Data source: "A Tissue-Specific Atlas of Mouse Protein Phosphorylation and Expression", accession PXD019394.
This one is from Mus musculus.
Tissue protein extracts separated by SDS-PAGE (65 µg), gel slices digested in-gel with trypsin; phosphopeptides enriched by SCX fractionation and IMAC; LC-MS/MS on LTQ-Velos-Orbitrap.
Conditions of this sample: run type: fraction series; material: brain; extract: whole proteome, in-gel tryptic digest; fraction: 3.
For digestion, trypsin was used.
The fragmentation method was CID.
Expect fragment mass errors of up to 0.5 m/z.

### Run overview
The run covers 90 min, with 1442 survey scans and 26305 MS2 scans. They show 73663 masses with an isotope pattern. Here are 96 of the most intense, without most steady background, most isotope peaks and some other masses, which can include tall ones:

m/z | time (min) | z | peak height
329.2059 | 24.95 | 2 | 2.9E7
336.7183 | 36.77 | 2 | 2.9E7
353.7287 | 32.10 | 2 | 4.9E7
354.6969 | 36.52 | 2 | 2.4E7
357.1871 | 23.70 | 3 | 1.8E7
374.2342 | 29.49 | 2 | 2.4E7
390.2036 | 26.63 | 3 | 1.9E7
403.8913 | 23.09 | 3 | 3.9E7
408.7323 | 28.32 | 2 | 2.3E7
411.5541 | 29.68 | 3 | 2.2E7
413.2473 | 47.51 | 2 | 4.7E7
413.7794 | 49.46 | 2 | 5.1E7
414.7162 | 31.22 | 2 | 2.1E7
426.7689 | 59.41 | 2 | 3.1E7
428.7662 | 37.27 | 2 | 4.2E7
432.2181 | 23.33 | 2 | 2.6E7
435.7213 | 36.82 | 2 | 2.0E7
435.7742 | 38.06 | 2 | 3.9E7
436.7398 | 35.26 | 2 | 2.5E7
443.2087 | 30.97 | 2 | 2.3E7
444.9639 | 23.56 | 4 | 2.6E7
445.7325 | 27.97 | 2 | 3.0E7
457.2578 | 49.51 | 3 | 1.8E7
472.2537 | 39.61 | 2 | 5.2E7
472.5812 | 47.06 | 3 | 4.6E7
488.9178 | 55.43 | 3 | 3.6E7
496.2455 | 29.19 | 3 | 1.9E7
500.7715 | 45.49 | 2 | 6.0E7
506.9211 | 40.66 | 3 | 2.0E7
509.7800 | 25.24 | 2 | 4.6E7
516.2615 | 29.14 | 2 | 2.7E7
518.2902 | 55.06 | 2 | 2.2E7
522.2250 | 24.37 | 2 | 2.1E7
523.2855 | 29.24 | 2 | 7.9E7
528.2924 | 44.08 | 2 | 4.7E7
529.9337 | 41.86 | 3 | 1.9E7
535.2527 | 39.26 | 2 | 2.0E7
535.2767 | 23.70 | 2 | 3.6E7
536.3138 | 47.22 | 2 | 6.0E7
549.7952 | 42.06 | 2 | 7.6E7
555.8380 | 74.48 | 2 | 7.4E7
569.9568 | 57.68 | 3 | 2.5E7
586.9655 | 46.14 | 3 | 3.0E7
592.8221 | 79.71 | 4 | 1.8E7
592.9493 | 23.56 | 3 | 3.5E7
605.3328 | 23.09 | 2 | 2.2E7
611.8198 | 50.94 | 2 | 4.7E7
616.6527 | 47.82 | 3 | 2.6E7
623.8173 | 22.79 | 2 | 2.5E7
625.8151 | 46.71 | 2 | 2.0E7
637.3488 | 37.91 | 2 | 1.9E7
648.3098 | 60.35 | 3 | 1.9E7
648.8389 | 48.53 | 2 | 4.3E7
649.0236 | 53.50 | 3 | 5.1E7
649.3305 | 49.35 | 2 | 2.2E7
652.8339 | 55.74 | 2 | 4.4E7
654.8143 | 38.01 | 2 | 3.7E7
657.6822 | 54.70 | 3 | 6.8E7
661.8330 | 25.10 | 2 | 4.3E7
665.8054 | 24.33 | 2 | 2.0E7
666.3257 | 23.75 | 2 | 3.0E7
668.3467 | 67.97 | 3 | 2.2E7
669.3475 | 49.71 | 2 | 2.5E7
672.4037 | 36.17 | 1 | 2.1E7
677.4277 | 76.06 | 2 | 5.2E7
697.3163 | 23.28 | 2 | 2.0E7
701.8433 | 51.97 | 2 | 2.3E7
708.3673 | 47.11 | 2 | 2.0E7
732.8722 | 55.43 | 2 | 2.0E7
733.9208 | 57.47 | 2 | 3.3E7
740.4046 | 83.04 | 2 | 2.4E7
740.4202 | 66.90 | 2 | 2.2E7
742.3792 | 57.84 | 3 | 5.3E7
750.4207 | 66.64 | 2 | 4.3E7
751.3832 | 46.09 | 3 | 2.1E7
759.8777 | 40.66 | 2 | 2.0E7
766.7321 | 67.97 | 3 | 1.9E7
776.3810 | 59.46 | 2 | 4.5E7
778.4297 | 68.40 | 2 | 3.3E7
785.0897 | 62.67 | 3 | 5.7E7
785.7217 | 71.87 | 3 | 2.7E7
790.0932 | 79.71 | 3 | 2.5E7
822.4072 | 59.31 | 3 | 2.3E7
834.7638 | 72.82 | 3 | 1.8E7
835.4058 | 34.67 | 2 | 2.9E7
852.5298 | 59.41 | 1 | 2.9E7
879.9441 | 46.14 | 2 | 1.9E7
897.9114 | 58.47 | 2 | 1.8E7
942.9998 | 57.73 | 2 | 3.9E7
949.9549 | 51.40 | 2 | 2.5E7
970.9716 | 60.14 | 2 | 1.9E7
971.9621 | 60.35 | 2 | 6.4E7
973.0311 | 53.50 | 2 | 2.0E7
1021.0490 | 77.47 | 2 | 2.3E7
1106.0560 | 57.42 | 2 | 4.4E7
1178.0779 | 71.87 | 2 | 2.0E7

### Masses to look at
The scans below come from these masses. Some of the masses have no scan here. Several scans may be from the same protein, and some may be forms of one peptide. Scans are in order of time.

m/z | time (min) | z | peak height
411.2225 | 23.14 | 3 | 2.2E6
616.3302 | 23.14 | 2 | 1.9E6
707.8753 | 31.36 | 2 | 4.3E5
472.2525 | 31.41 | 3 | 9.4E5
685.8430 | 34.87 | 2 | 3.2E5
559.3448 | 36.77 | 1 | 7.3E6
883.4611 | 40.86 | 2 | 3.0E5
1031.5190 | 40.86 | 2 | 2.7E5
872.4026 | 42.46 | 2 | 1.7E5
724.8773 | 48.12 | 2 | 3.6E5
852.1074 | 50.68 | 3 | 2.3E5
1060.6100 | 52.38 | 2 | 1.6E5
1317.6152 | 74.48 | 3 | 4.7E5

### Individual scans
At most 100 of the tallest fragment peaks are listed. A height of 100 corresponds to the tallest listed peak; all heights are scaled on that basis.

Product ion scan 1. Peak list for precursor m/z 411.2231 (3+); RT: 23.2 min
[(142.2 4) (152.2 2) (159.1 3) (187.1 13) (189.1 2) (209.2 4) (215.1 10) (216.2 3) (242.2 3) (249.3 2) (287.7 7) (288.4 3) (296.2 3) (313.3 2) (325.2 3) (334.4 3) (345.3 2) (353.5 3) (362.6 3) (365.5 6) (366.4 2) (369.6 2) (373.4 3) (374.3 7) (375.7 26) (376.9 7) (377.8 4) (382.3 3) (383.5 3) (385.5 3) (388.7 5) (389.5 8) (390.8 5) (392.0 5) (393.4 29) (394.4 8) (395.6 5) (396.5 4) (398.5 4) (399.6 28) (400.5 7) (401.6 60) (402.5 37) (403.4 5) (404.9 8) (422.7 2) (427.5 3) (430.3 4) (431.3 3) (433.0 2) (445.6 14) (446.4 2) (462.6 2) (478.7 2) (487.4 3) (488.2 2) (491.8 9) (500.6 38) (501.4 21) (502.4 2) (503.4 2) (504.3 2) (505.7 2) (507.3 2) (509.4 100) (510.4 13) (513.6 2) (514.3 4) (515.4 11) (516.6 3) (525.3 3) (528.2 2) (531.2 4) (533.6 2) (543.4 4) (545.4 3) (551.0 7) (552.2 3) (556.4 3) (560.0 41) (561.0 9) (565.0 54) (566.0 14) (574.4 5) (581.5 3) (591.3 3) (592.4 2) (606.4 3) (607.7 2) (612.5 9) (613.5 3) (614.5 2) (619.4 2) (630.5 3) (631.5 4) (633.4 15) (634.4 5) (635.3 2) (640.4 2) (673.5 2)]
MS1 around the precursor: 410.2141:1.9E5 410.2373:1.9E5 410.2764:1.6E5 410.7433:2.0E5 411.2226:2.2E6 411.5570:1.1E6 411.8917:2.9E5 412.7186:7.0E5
Match: LTQSLDSDKPK [very strong]
Source protein: Ras association (RalGDS/AF-6) and pleckstrin homology domains 1 (Raph1, F2Z3U3)
Fragment annotation: 509.4 = y9^2 | 401.6 = y7^2 | 560.0 = y10^2 | 445.6 = y8^2 | 187.1 = a2 or y3^2 | 215.1 = b2 | 574.4 = y5

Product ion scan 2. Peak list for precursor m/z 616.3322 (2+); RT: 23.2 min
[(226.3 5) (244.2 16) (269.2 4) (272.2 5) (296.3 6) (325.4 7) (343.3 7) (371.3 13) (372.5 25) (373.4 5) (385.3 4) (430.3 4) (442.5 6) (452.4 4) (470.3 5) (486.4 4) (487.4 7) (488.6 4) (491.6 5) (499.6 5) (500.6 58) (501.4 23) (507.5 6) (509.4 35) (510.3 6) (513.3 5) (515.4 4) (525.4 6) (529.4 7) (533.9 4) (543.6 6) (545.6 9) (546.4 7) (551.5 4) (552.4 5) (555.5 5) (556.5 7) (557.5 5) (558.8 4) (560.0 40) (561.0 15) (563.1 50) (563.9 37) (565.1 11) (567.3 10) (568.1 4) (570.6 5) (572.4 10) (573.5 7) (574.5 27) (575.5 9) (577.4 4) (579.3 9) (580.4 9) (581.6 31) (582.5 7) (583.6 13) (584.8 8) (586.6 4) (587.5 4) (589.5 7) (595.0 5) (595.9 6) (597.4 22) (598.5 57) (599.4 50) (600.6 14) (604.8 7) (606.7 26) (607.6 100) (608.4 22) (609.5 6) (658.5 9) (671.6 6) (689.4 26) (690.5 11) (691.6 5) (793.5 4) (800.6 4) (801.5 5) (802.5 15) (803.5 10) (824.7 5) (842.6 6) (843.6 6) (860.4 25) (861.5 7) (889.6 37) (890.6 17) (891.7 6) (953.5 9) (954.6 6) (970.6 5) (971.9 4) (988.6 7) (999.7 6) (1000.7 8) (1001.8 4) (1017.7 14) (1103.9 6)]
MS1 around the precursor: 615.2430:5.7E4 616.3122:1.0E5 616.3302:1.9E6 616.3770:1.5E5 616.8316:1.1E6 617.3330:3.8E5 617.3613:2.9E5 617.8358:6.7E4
Same neutral mass as scan 1, at another charge and at about the same time. Recurring here: that scan's y5, y9^2 and y10^2.
Match: LTQSLDSDKPK [very strong]
Source protein: Ras association (RalGDS/AF-6) and pleckstrin homology domains 1 (Raph1, F2Z3U3)
Fragment annotation: 607.6 = parent-H2O^2 | 560.0 = y10^2 | 889.6 = y8 | 509.4 = y9^2 | 574.5 = y5 | 689.4 = y6 | 372.5 = y3 | 860.4 = b8 | 890.6 = y8 M+1 | 244.2 = y2 | 802.5 = y7 | 1017.7 = y9 | 690.5 = y6 M+1 | 803.5 = y7 M+1 | 575.5 = y5 M+1 | 658.5 = b6 | 1000.7 = y9-NH3 | 988.6 = b9 | 325.4 = b3-H2O | 343.3 = b3 | 487.4 = y4 | 861.5 = b8 M+1 | 999.7 = y9-H2O | 525.4 = b5-H2O | 842.6 = b8-H2O | 373.4 = y3 M+1 | 970.6 = b9-H2O | 430.3 = b4 | 515.4 = a5 | 1001.8 = y9-NH3 M+1

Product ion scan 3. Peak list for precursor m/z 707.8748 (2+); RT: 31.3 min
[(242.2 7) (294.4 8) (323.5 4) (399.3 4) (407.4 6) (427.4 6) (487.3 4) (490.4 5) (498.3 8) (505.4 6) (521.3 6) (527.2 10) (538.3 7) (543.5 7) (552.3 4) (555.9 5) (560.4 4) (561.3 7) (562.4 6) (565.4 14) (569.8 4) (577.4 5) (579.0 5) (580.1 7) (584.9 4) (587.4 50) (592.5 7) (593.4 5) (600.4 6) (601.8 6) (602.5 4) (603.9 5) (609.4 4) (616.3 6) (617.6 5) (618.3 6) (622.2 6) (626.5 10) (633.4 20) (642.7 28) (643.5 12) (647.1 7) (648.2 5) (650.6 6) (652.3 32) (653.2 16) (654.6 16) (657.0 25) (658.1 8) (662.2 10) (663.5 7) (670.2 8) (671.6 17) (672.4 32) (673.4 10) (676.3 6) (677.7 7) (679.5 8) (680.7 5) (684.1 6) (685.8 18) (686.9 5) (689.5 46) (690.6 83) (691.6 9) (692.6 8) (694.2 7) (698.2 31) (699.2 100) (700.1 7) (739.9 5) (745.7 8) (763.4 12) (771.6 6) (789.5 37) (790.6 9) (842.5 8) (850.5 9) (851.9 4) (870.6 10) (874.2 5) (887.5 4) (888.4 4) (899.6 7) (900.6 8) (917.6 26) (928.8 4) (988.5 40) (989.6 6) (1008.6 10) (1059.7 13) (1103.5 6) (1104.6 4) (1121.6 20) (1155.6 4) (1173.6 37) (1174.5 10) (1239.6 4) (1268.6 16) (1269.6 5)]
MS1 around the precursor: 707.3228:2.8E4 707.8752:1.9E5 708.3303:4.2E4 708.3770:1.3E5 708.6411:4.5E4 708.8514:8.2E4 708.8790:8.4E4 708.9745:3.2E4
Match: LQNAAQHSGTLFK [very strong]
Source protein: Ras association (RalGDS/AF-6) and pleckstrin homology domains 1 (Raph1, F2Z3U3)
Fragment annotation: 699.2 = parent-H2O^2 | 587.4 = y11^2 | 988.5 = y9 | 789.5 = y7 | 1173.6 = y11 | 652.3 = y6 | 917.6 = y8 | 1121.6 = b11 | 653.2 = y6 M+1 | 1268.6 = b12 | 565.4 = y5 | 1059.7 = y10 | 763.4 = b7 | 626.5 = b6 | 1174.5 = y11 M+1 | 1008.6 = b10 | 790.6 = y7 M+1 | 850.5 = b8 | 294.4 = y2 | 498.3 = b5 | 899.6 = y8-H2O | 242.2 = b2 | 989.6 = y9 M+1 | 1103.5 = b11-H2O | 407.4 = y3 | 427.4 = b4 | 1269.6 = b12 M+1 | 490.4 = y4-H2O | 609.4 = b6-NH3 | 1155.6 = y11-H2O | 399.3 = a4

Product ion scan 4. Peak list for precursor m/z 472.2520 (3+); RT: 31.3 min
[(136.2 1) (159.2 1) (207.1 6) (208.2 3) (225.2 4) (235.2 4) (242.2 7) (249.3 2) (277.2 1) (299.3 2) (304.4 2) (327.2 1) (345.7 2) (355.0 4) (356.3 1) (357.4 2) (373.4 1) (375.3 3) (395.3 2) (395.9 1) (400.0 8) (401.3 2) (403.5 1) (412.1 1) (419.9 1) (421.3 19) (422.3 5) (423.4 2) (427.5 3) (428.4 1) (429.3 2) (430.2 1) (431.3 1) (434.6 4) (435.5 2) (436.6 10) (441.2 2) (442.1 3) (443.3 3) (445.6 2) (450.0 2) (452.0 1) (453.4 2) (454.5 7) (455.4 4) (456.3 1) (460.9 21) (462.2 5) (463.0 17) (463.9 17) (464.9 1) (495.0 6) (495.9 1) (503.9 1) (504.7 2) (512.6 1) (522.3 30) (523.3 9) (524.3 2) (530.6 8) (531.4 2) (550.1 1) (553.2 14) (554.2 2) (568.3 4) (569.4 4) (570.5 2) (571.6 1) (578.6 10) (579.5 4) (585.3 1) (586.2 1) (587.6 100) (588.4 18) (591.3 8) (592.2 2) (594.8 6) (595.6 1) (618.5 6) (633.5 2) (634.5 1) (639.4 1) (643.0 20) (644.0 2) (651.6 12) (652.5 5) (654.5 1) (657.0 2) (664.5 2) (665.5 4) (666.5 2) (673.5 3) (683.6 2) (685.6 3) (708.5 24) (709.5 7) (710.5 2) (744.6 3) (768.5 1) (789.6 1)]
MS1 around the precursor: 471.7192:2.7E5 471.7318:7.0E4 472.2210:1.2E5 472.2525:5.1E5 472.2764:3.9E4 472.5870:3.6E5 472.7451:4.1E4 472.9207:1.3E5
Match: LQNAAQHSGTLFK [very strong]
Source protein: Ras association (RalGDS/AF-6) and pleckstrin homology domains 1 (Raph1, F2Z3U3)
Fragment annotation: 587.6 = y11^2 | 651.6 = y12^2 | 578.6 = y11-H2O^2 or y11-NH3^2 | 242.2 = b2 | 495.0 = y9^2 | 225.2 = b2-NH3

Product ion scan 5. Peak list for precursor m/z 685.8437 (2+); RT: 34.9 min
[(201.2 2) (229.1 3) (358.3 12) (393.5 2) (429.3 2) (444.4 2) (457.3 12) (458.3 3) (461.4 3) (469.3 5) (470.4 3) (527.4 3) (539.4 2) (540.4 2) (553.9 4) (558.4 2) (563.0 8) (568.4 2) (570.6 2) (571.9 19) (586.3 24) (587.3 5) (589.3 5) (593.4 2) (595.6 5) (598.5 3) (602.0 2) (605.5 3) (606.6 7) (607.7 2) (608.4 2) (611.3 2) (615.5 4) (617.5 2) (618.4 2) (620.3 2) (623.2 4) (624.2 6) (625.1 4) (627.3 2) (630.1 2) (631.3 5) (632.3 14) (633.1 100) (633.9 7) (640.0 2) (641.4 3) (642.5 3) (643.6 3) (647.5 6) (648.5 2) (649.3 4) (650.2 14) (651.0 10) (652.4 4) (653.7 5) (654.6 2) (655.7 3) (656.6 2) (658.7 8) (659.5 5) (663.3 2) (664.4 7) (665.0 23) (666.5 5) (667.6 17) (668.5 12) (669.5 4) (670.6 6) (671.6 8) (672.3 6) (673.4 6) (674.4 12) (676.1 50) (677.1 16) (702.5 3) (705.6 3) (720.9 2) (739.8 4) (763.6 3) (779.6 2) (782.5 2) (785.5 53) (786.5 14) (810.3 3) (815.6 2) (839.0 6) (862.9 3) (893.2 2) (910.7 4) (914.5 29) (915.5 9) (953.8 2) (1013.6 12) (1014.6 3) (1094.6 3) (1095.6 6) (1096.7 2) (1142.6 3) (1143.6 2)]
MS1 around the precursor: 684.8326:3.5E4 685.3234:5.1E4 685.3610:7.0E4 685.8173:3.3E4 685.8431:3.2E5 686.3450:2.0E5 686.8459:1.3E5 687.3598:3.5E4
Match: DIEVEPVQQGEK [very strong]
Source protein: Rho-associated protein kinase 1 (Rock1, P70335)
Fragment annotation: 785.5 = y7 | 914.5 = y8 | 586.3 = b5 | 571.9 = y10^2 | 786.5 = y7 M+1 | 1013.6 = y9 | 358.3 = b3 | 457.3 = b4 | 915.5 = y8 M+1 | 563.0 = y10-H2O^2 | 1095.6 = b10 | 589.3 = y5 | 587.3 = b5 M+1 | 910.7 = b8 | 458.3 = b4 M+1 | 1014.6 = y9 M+1 | 461.4 = y4 | 229.1 = b2 | 1142.6 = y10 | 1143.6 = y10 M+1 | 429.3 = a4 | 782.5 = b7 | 1096.7 = b10 M+1 | 568.4 = b5-H2O | 201.2 = a2

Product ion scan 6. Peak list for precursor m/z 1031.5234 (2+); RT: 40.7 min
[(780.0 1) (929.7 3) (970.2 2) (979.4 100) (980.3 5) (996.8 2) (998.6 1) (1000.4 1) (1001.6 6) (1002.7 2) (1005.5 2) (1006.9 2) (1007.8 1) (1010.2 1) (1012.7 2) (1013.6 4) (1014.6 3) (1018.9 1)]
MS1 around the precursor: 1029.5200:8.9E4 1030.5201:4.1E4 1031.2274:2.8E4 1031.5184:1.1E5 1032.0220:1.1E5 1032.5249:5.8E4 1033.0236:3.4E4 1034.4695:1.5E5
Match: unassigned

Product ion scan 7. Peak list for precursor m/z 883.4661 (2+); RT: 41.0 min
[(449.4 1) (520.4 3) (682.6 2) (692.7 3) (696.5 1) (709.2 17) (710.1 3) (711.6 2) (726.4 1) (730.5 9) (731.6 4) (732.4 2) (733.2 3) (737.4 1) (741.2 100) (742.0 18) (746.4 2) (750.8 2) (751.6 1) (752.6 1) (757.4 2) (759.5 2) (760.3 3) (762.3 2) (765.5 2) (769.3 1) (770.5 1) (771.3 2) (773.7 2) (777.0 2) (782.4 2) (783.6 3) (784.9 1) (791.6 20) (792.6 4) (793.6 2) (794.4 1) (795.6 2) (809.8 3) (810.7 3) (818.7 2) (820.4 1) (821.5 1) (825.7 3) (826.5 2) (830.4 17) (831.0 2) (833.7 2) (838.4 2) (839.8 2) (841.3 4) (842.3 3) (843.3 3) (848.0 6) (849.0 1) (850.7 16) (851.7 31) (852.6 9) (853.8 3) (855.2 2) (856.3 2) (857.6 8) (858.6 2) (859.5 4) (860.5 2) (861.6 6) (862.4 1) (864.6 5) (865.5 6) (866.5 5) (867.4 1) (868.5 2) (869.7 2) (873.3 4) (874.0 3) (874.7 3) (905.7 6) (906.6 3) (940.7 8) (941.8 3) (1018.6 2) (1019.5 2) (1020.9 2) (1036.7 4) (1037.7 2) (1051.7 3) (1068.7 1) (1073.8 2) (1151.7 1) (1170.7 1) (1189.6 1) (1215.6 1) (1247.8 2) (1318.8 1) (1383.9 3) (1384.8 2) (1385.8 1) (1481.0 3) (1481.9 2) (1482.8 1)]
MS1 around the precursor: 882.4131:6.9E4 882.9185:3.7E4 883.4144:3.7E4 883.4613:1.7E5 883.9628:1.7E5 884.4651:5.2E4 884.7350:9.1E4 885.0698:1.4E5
Match: SPTPPAM(+15.99)QPLPLASQSK [strong]
Source protein: Ras association (RalGDS/AF-6) and pleckstrin homology domains 1 (Raph1, F2Z3U3)
Fragment annotation: 741.2 = y14^2 | 791.6 = y15^2 | 730.5 = y7 | 940.7 = y9 | 905.7 = b9-H2O | 731.6 = y7 M+1 | 1036.7 = b10 | 874.7 = parent-H2O^2 | 941.8 = y9 M+1 | 825.7 = y8-H2O | 1051.7 = y10-NH3 | 1481.0 = y14 | 1383.9 = y13 | 520.4 = y5 | 1384.8 = y13 M+1 | 1018.6 = b10-H2O | 1037.7 = b10 M+1 | 1481.9 = y14 M+1

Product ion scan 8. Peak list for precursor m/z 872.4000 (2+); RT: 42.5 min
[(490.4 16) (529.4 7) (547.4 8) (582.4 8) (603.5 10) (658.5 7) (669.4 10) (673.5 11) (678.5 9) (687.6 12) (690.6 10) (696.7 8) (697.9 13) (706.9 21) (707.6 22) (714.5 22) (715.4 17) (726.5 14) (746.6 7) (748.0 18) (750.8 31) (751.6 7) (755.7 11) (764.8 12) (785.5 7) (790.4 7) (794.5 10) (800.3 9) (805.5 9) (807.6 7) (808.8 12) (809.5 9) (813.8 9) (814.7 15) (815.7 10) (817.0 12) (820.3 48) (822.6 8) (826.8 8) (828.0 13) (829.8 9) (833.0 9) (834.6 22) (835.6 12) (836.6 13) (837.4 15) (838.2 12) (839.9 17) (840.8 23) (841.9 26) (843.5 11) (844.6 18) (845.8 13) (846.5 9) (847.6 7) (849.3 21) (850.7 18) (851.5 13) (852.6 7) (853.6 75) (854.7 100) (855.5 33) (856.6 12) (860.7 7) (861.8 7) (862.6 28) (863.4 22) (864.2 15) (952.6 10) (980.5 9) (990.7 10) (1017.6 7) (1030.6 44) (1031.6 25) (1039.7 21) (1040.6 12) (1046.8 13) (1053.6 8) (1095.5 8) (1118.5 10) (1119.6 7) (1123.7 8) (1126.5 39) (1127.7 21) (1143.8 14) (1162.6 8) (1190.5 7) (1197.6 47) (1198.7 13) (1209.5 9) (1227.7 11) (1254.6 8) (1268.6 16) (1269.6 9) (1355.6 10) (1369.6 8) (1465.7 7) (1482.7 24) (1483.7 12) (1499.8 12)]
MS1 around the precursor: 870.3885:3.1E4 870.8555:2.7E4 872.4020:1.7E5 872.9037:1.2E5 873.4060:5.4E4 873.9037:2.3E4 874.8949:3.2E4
Match: SSITSAASSM(+15.99)DSLDIDK [very strong]
Source protein: Ras association (RalGDS/AF-6) and pleckstrin homology domains 1 (Raph1, F2Z3U3)
Fragment annotation: 1197.6 = y11 | 1126.5 = y10 | 1482.7 = b15 | 1127.7 = y10 M+1 | 1039.7 = y9 | 1268.6 = y12 | 490.4 = y4 | 1198.7 = y11 M+1 | 1483.7 = b15 M+1 | 1040.6 = y9 M+1 | 603.5 = y5 | 1355.6 = y13 | 952.6 = y8 | 690.6 = y6 | 805.5 = y7 | 678.5 = y13^2 | 1269.6 = y12 M+1 | 1254.6 = b13 | 547.4 = b6 | 1369.6 = b14 | 529.4 = b6-H2O | 1465.7 = b15-NH3 | 785.5 = y15^2

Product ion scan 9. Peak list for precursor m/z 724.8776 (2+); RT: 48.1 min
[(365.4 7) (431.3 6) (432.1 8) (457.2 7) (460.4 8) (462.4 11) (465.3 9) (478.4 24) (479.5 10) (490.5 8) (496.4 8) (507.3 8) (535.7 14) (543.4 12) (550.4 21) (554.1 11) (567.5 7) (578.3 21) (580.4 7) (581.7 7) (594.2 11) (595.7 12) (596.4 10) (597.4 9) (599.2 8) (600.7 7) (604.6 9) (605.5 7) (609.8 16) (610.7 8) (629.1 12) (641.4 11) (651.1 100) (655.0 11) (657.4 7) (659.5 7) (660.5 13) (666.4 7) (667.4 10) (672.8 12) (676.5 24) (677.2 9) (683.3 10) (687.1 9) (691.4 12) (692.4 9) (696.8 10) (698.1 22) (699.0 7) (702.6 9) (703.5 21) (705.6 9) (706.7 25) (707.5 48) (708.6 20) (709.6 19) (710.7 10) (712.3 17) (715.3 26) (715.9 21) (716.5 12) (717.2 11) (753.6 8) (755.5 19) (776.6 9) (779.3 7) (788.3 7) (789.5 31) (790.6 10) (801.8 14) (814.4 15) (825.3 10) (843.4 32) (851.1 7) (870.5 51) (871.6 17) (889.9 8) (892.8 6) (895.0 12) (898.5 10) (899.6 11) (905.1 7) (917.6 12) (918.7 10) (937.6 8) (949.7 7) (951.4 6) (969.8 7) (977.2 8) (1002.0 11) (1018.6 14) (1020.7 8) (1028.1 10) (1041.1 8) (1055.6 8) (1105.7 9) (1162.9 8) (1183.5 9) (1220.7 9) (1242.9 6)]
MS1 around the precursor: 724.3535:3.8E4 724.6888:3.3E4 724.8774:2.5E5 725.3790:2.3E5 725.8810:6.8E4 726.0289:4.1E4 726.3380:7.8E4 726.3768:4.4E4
Match: ETLSTQLDLAETK [very strong]
Source protein: Rho-associated protein kinase 1 (Rock1, P70335)
Fragment annotation: 870.5 = b8-H2O | 789.5 = y7 | 676.5 = y6 | 715.9 = parent-H2O^2 | 755.5 = b7-H2O | 871.6 = b8-H2O M+1 | 1018.6 = y9 | 660.5 = b6 or y12^2 | 917.6 = y8 | 543.4 = y5-H2O | 790.6 = y7 M+1 | 1105.7 = y10 | 1055.6 = b10-NH3 | 659.5 = y6-NH3

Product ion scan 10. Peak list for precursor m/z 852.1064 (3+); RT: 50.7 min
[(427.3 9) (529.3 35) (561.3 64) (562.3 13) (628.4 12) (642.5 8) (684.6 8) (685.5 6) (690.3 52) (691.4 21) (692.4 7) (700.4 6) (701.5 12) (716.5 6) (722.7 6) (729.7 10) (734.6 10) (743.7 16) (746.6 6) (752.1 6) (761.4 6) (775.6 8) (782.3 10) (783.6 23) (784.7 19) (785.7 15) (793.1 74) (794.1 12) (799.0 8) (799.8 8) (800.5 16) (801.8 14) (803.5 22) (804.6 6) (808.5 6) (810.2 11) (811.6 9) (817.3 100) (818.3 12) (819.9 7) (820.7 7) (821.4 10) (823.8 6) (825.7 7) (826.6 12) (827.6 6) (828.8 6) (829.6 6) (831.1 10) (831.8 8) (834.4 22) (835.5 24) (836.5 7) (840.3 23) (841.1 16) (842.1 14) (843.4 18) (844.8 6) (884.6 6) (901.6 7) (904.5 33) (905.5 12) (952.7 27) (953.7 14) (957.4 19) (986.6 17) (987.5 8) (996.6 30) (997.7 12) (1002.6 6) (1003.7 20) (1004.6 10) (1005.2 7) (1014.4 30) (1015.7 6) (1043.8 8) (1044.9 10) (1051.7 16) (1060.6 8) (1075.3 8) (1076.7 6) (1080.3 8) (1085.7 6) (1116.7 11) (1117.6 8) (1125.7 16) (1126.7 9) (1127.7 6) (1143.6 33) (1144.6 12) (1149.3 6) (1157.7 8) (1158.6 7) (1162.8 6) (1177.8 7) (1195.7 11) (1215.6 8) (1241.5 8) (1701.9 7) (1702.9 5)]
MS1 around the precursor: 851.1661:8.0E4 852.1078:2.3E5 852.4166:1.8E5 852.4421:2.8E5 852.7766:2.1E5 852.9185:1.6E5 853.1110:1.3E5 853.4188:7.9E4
Match: LTQADISEQPAM(+15.99)TTVVPQVPTSPK [strong]
Source protein: Ras association (RalGDS/AF-6) and pleckstrin homology domains 1 (Raph1, F2Z3U3)
Fragment annotation: 793.1 = b15-H2O^2 | 529.3 = y5 or b5 | 904.5 = y17-H2O^2 | 952.7 = y9 | 835.5 = y8-H2O | 957.4 = y18^2 | 986.6 = b9 | 1051.7 = y10 | 743.7 = b14-H2O^2 | 801.8 = b15^2 | 953.7 = y9 M+1 | 628.4 = y6 | 1195.7 = b23-H2O^2 | 427.3 = y8^2 | 642.5 = b6 | 987.5 = b9 M+1 | 1701.9 = b16 | 1702.9 = b16 M+1

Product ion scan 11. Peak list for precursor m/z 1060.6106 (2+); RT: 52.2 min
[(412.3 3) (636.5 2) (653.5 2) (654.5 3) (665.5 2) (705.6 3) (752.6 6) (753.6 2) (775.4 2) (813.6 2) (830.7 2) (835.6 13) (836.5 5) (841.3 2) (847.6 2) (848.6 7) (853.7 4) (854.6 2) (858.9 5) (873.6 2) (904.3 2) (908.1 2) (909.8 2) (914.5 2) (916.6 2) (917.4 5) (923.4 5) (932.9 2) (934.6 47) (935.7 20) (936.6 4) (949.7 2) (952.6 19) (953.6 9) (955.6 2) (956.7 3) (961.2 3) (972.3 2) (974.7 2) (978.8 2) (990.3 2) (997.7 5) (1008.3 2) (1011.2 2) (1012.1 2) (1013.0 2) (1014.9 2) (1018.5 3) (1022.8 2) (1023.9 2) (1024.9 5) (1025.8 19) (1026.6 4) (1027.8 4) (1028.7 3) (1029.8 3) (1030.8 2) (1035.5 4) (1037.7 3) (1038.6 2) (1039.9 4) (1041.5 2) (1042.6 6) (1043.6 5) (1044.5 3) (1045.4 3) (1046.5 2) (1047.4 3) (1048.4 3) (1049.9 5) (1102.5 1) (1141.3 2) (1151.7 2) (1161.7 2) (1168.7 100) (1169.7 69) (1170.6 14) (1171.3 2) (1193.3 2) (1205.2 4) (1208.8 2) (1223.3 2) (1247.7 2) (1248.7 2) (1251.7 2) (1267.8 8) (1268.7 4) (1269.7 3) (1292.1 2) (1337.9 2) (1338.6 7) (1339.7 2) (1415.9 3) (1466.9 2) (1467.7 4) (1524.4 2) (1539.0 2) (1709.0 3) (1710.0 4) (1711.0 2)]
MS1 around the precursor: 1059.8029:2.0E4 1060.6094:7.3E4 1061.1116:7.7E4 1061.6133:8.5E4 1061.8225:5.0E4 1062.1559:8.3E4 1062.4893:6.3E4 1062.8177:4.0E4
Match: TVSPVVAQAVPPTPAPPVPPAK [strong]
Source protein: Ras association (RalGDS/AF-6) and pleckstrin homology domains 1 (Raph1, F2Z3U3)
Fragment annotation: 1168.7 = y12 | 1169.7 = y12 M+1 | 934.6 = b10-H2O | 952.6 = b10 | 835.6 = b9-H2O | 953.6 = b10 M+1 | 1267.8 = y13 | 1268.7 = y13 M+1 | 705.6 = y7 | 1709.0 = b18 | 412.3 = y4 | 1415.9 = b15 | 654.5 = b7 | 873.6 = y9 | 1247.7 = b13

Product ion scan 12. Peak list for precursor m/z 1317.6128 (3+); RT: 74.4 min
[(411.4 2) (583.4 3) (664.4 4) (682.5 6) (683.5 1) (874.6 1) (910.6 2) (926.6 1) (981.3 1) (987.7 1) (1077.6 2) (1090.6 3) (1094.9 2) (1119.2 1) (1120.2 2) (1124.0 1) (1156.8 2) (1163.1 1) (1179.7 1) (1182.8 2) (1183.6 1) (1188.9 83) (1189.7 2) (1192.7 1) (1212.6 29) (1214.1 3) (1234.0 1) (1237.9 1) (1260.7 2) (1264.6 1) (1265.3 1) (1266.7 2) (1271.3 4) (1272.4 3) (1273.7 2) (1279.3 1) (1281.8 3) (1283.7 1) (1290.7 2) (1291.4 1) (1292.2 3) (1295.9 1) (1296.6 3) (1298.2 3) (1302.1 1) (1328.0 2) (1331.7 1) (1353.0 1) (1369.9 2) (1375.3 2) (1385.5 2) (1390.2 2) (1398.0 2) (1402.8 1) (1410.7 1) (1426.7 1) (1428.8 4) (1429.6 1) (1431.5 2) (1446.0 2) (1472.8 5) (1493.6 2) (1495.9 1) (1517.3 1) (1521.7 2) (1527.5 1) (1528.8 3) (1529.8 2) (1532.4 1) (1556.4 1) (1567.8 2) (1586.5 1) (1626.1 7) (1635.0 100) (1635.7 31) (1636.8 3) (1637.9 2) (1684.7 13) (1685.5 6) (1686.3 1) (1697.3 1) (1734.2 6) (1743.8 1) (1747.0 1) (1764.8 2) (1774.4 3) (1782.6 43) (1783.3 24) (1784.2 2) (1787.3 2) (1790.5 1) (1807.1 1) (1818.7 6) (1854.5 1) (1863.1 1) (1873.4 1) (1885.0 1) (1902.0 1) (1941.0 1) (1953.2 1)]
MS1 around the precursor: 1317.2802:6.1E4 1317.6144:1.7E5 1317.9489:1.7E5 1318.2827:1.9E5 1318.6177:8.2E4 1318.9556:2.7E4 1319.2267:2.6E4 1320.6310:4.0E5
Match: DTVAPVVPDLSSDIDTSN(+0.98)FDDLEEDKGDEETFPIPK [moderate]
Source protein: Rho-associated protein kinase 1 (Rock1, P70335), if the peptide is right
Fragment annotation: 1635.0 = y29^2 | 1188.9 = y32^3 | 1782.6 = y32^2 | 1212.6 = y33^3 | 1684.7 = y30^2 | 682.5 = b7 | 1818.7 = y33^2 | 1472.8 = y26^2 | 664.4 = b7-H2O | 1090.6 = y29^3 | 1214.1 = y21^2 | 1296.6 = b13 | 1260.7 = y11 | 1156.8 = y31^3 | 683.5 = b7 M+1

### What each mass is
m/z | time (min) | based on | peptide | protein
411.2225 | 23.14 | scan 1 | LTQSLDSDKPK | Raph1
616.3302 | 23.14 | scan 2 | LTQSLDSDKPK | Raph1
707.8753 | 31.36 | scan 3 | LQNAAQHSGTLFK | Raph1
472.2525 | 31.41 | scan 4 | LQNAAQHSGTLFK | Raph1
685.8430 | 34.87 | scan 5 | DIEVEPVQQGEK | Rock1
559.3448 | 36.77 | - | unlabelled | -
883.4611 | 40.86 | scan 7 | SPTPPAM(+15.99)QPLPLASQSK | Raph1
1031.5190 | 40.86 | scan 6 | unlabelled | -
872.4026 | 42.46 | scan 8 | SSITSAASSM(+15.99)DSLDIDK | Raph1
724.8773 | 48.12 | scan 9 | ETLSTQLDLAETK | Rock1
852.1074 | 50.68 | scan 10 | LTQADISEQPAM(+15.99)TTVVPQVPTSPK | Raph1
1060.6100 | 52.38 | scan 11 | TVSPVVAQAVPPTPAPPVPPAK | Raph1
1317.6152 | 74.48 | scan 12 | DTVAPVVPDLSSDIDTSN(+0.98)FDDLEEDKGDEETFPIPK (uncertain) | Rock1, if the peptide is right

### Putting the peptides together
- Scans 1, 2, 3, 4, 7, 8, 10 and 11: 6 peptides of Ras association (RalGDS/AF-6) and pleckstrin homology domains 1 (Raph1, F2Z3U3). These scans cover residues 38-48, 210-226, 674-703, 798-819 and 1148-1171 of its 1266 residues.
- Scans 5 and 9: 2 peptides of Rho-associated protein kinase 1 (Rock1, P70335). These scans cover residues 886-898 and 1209-1220 of its 1354 residues. Scan 12 may belong here too.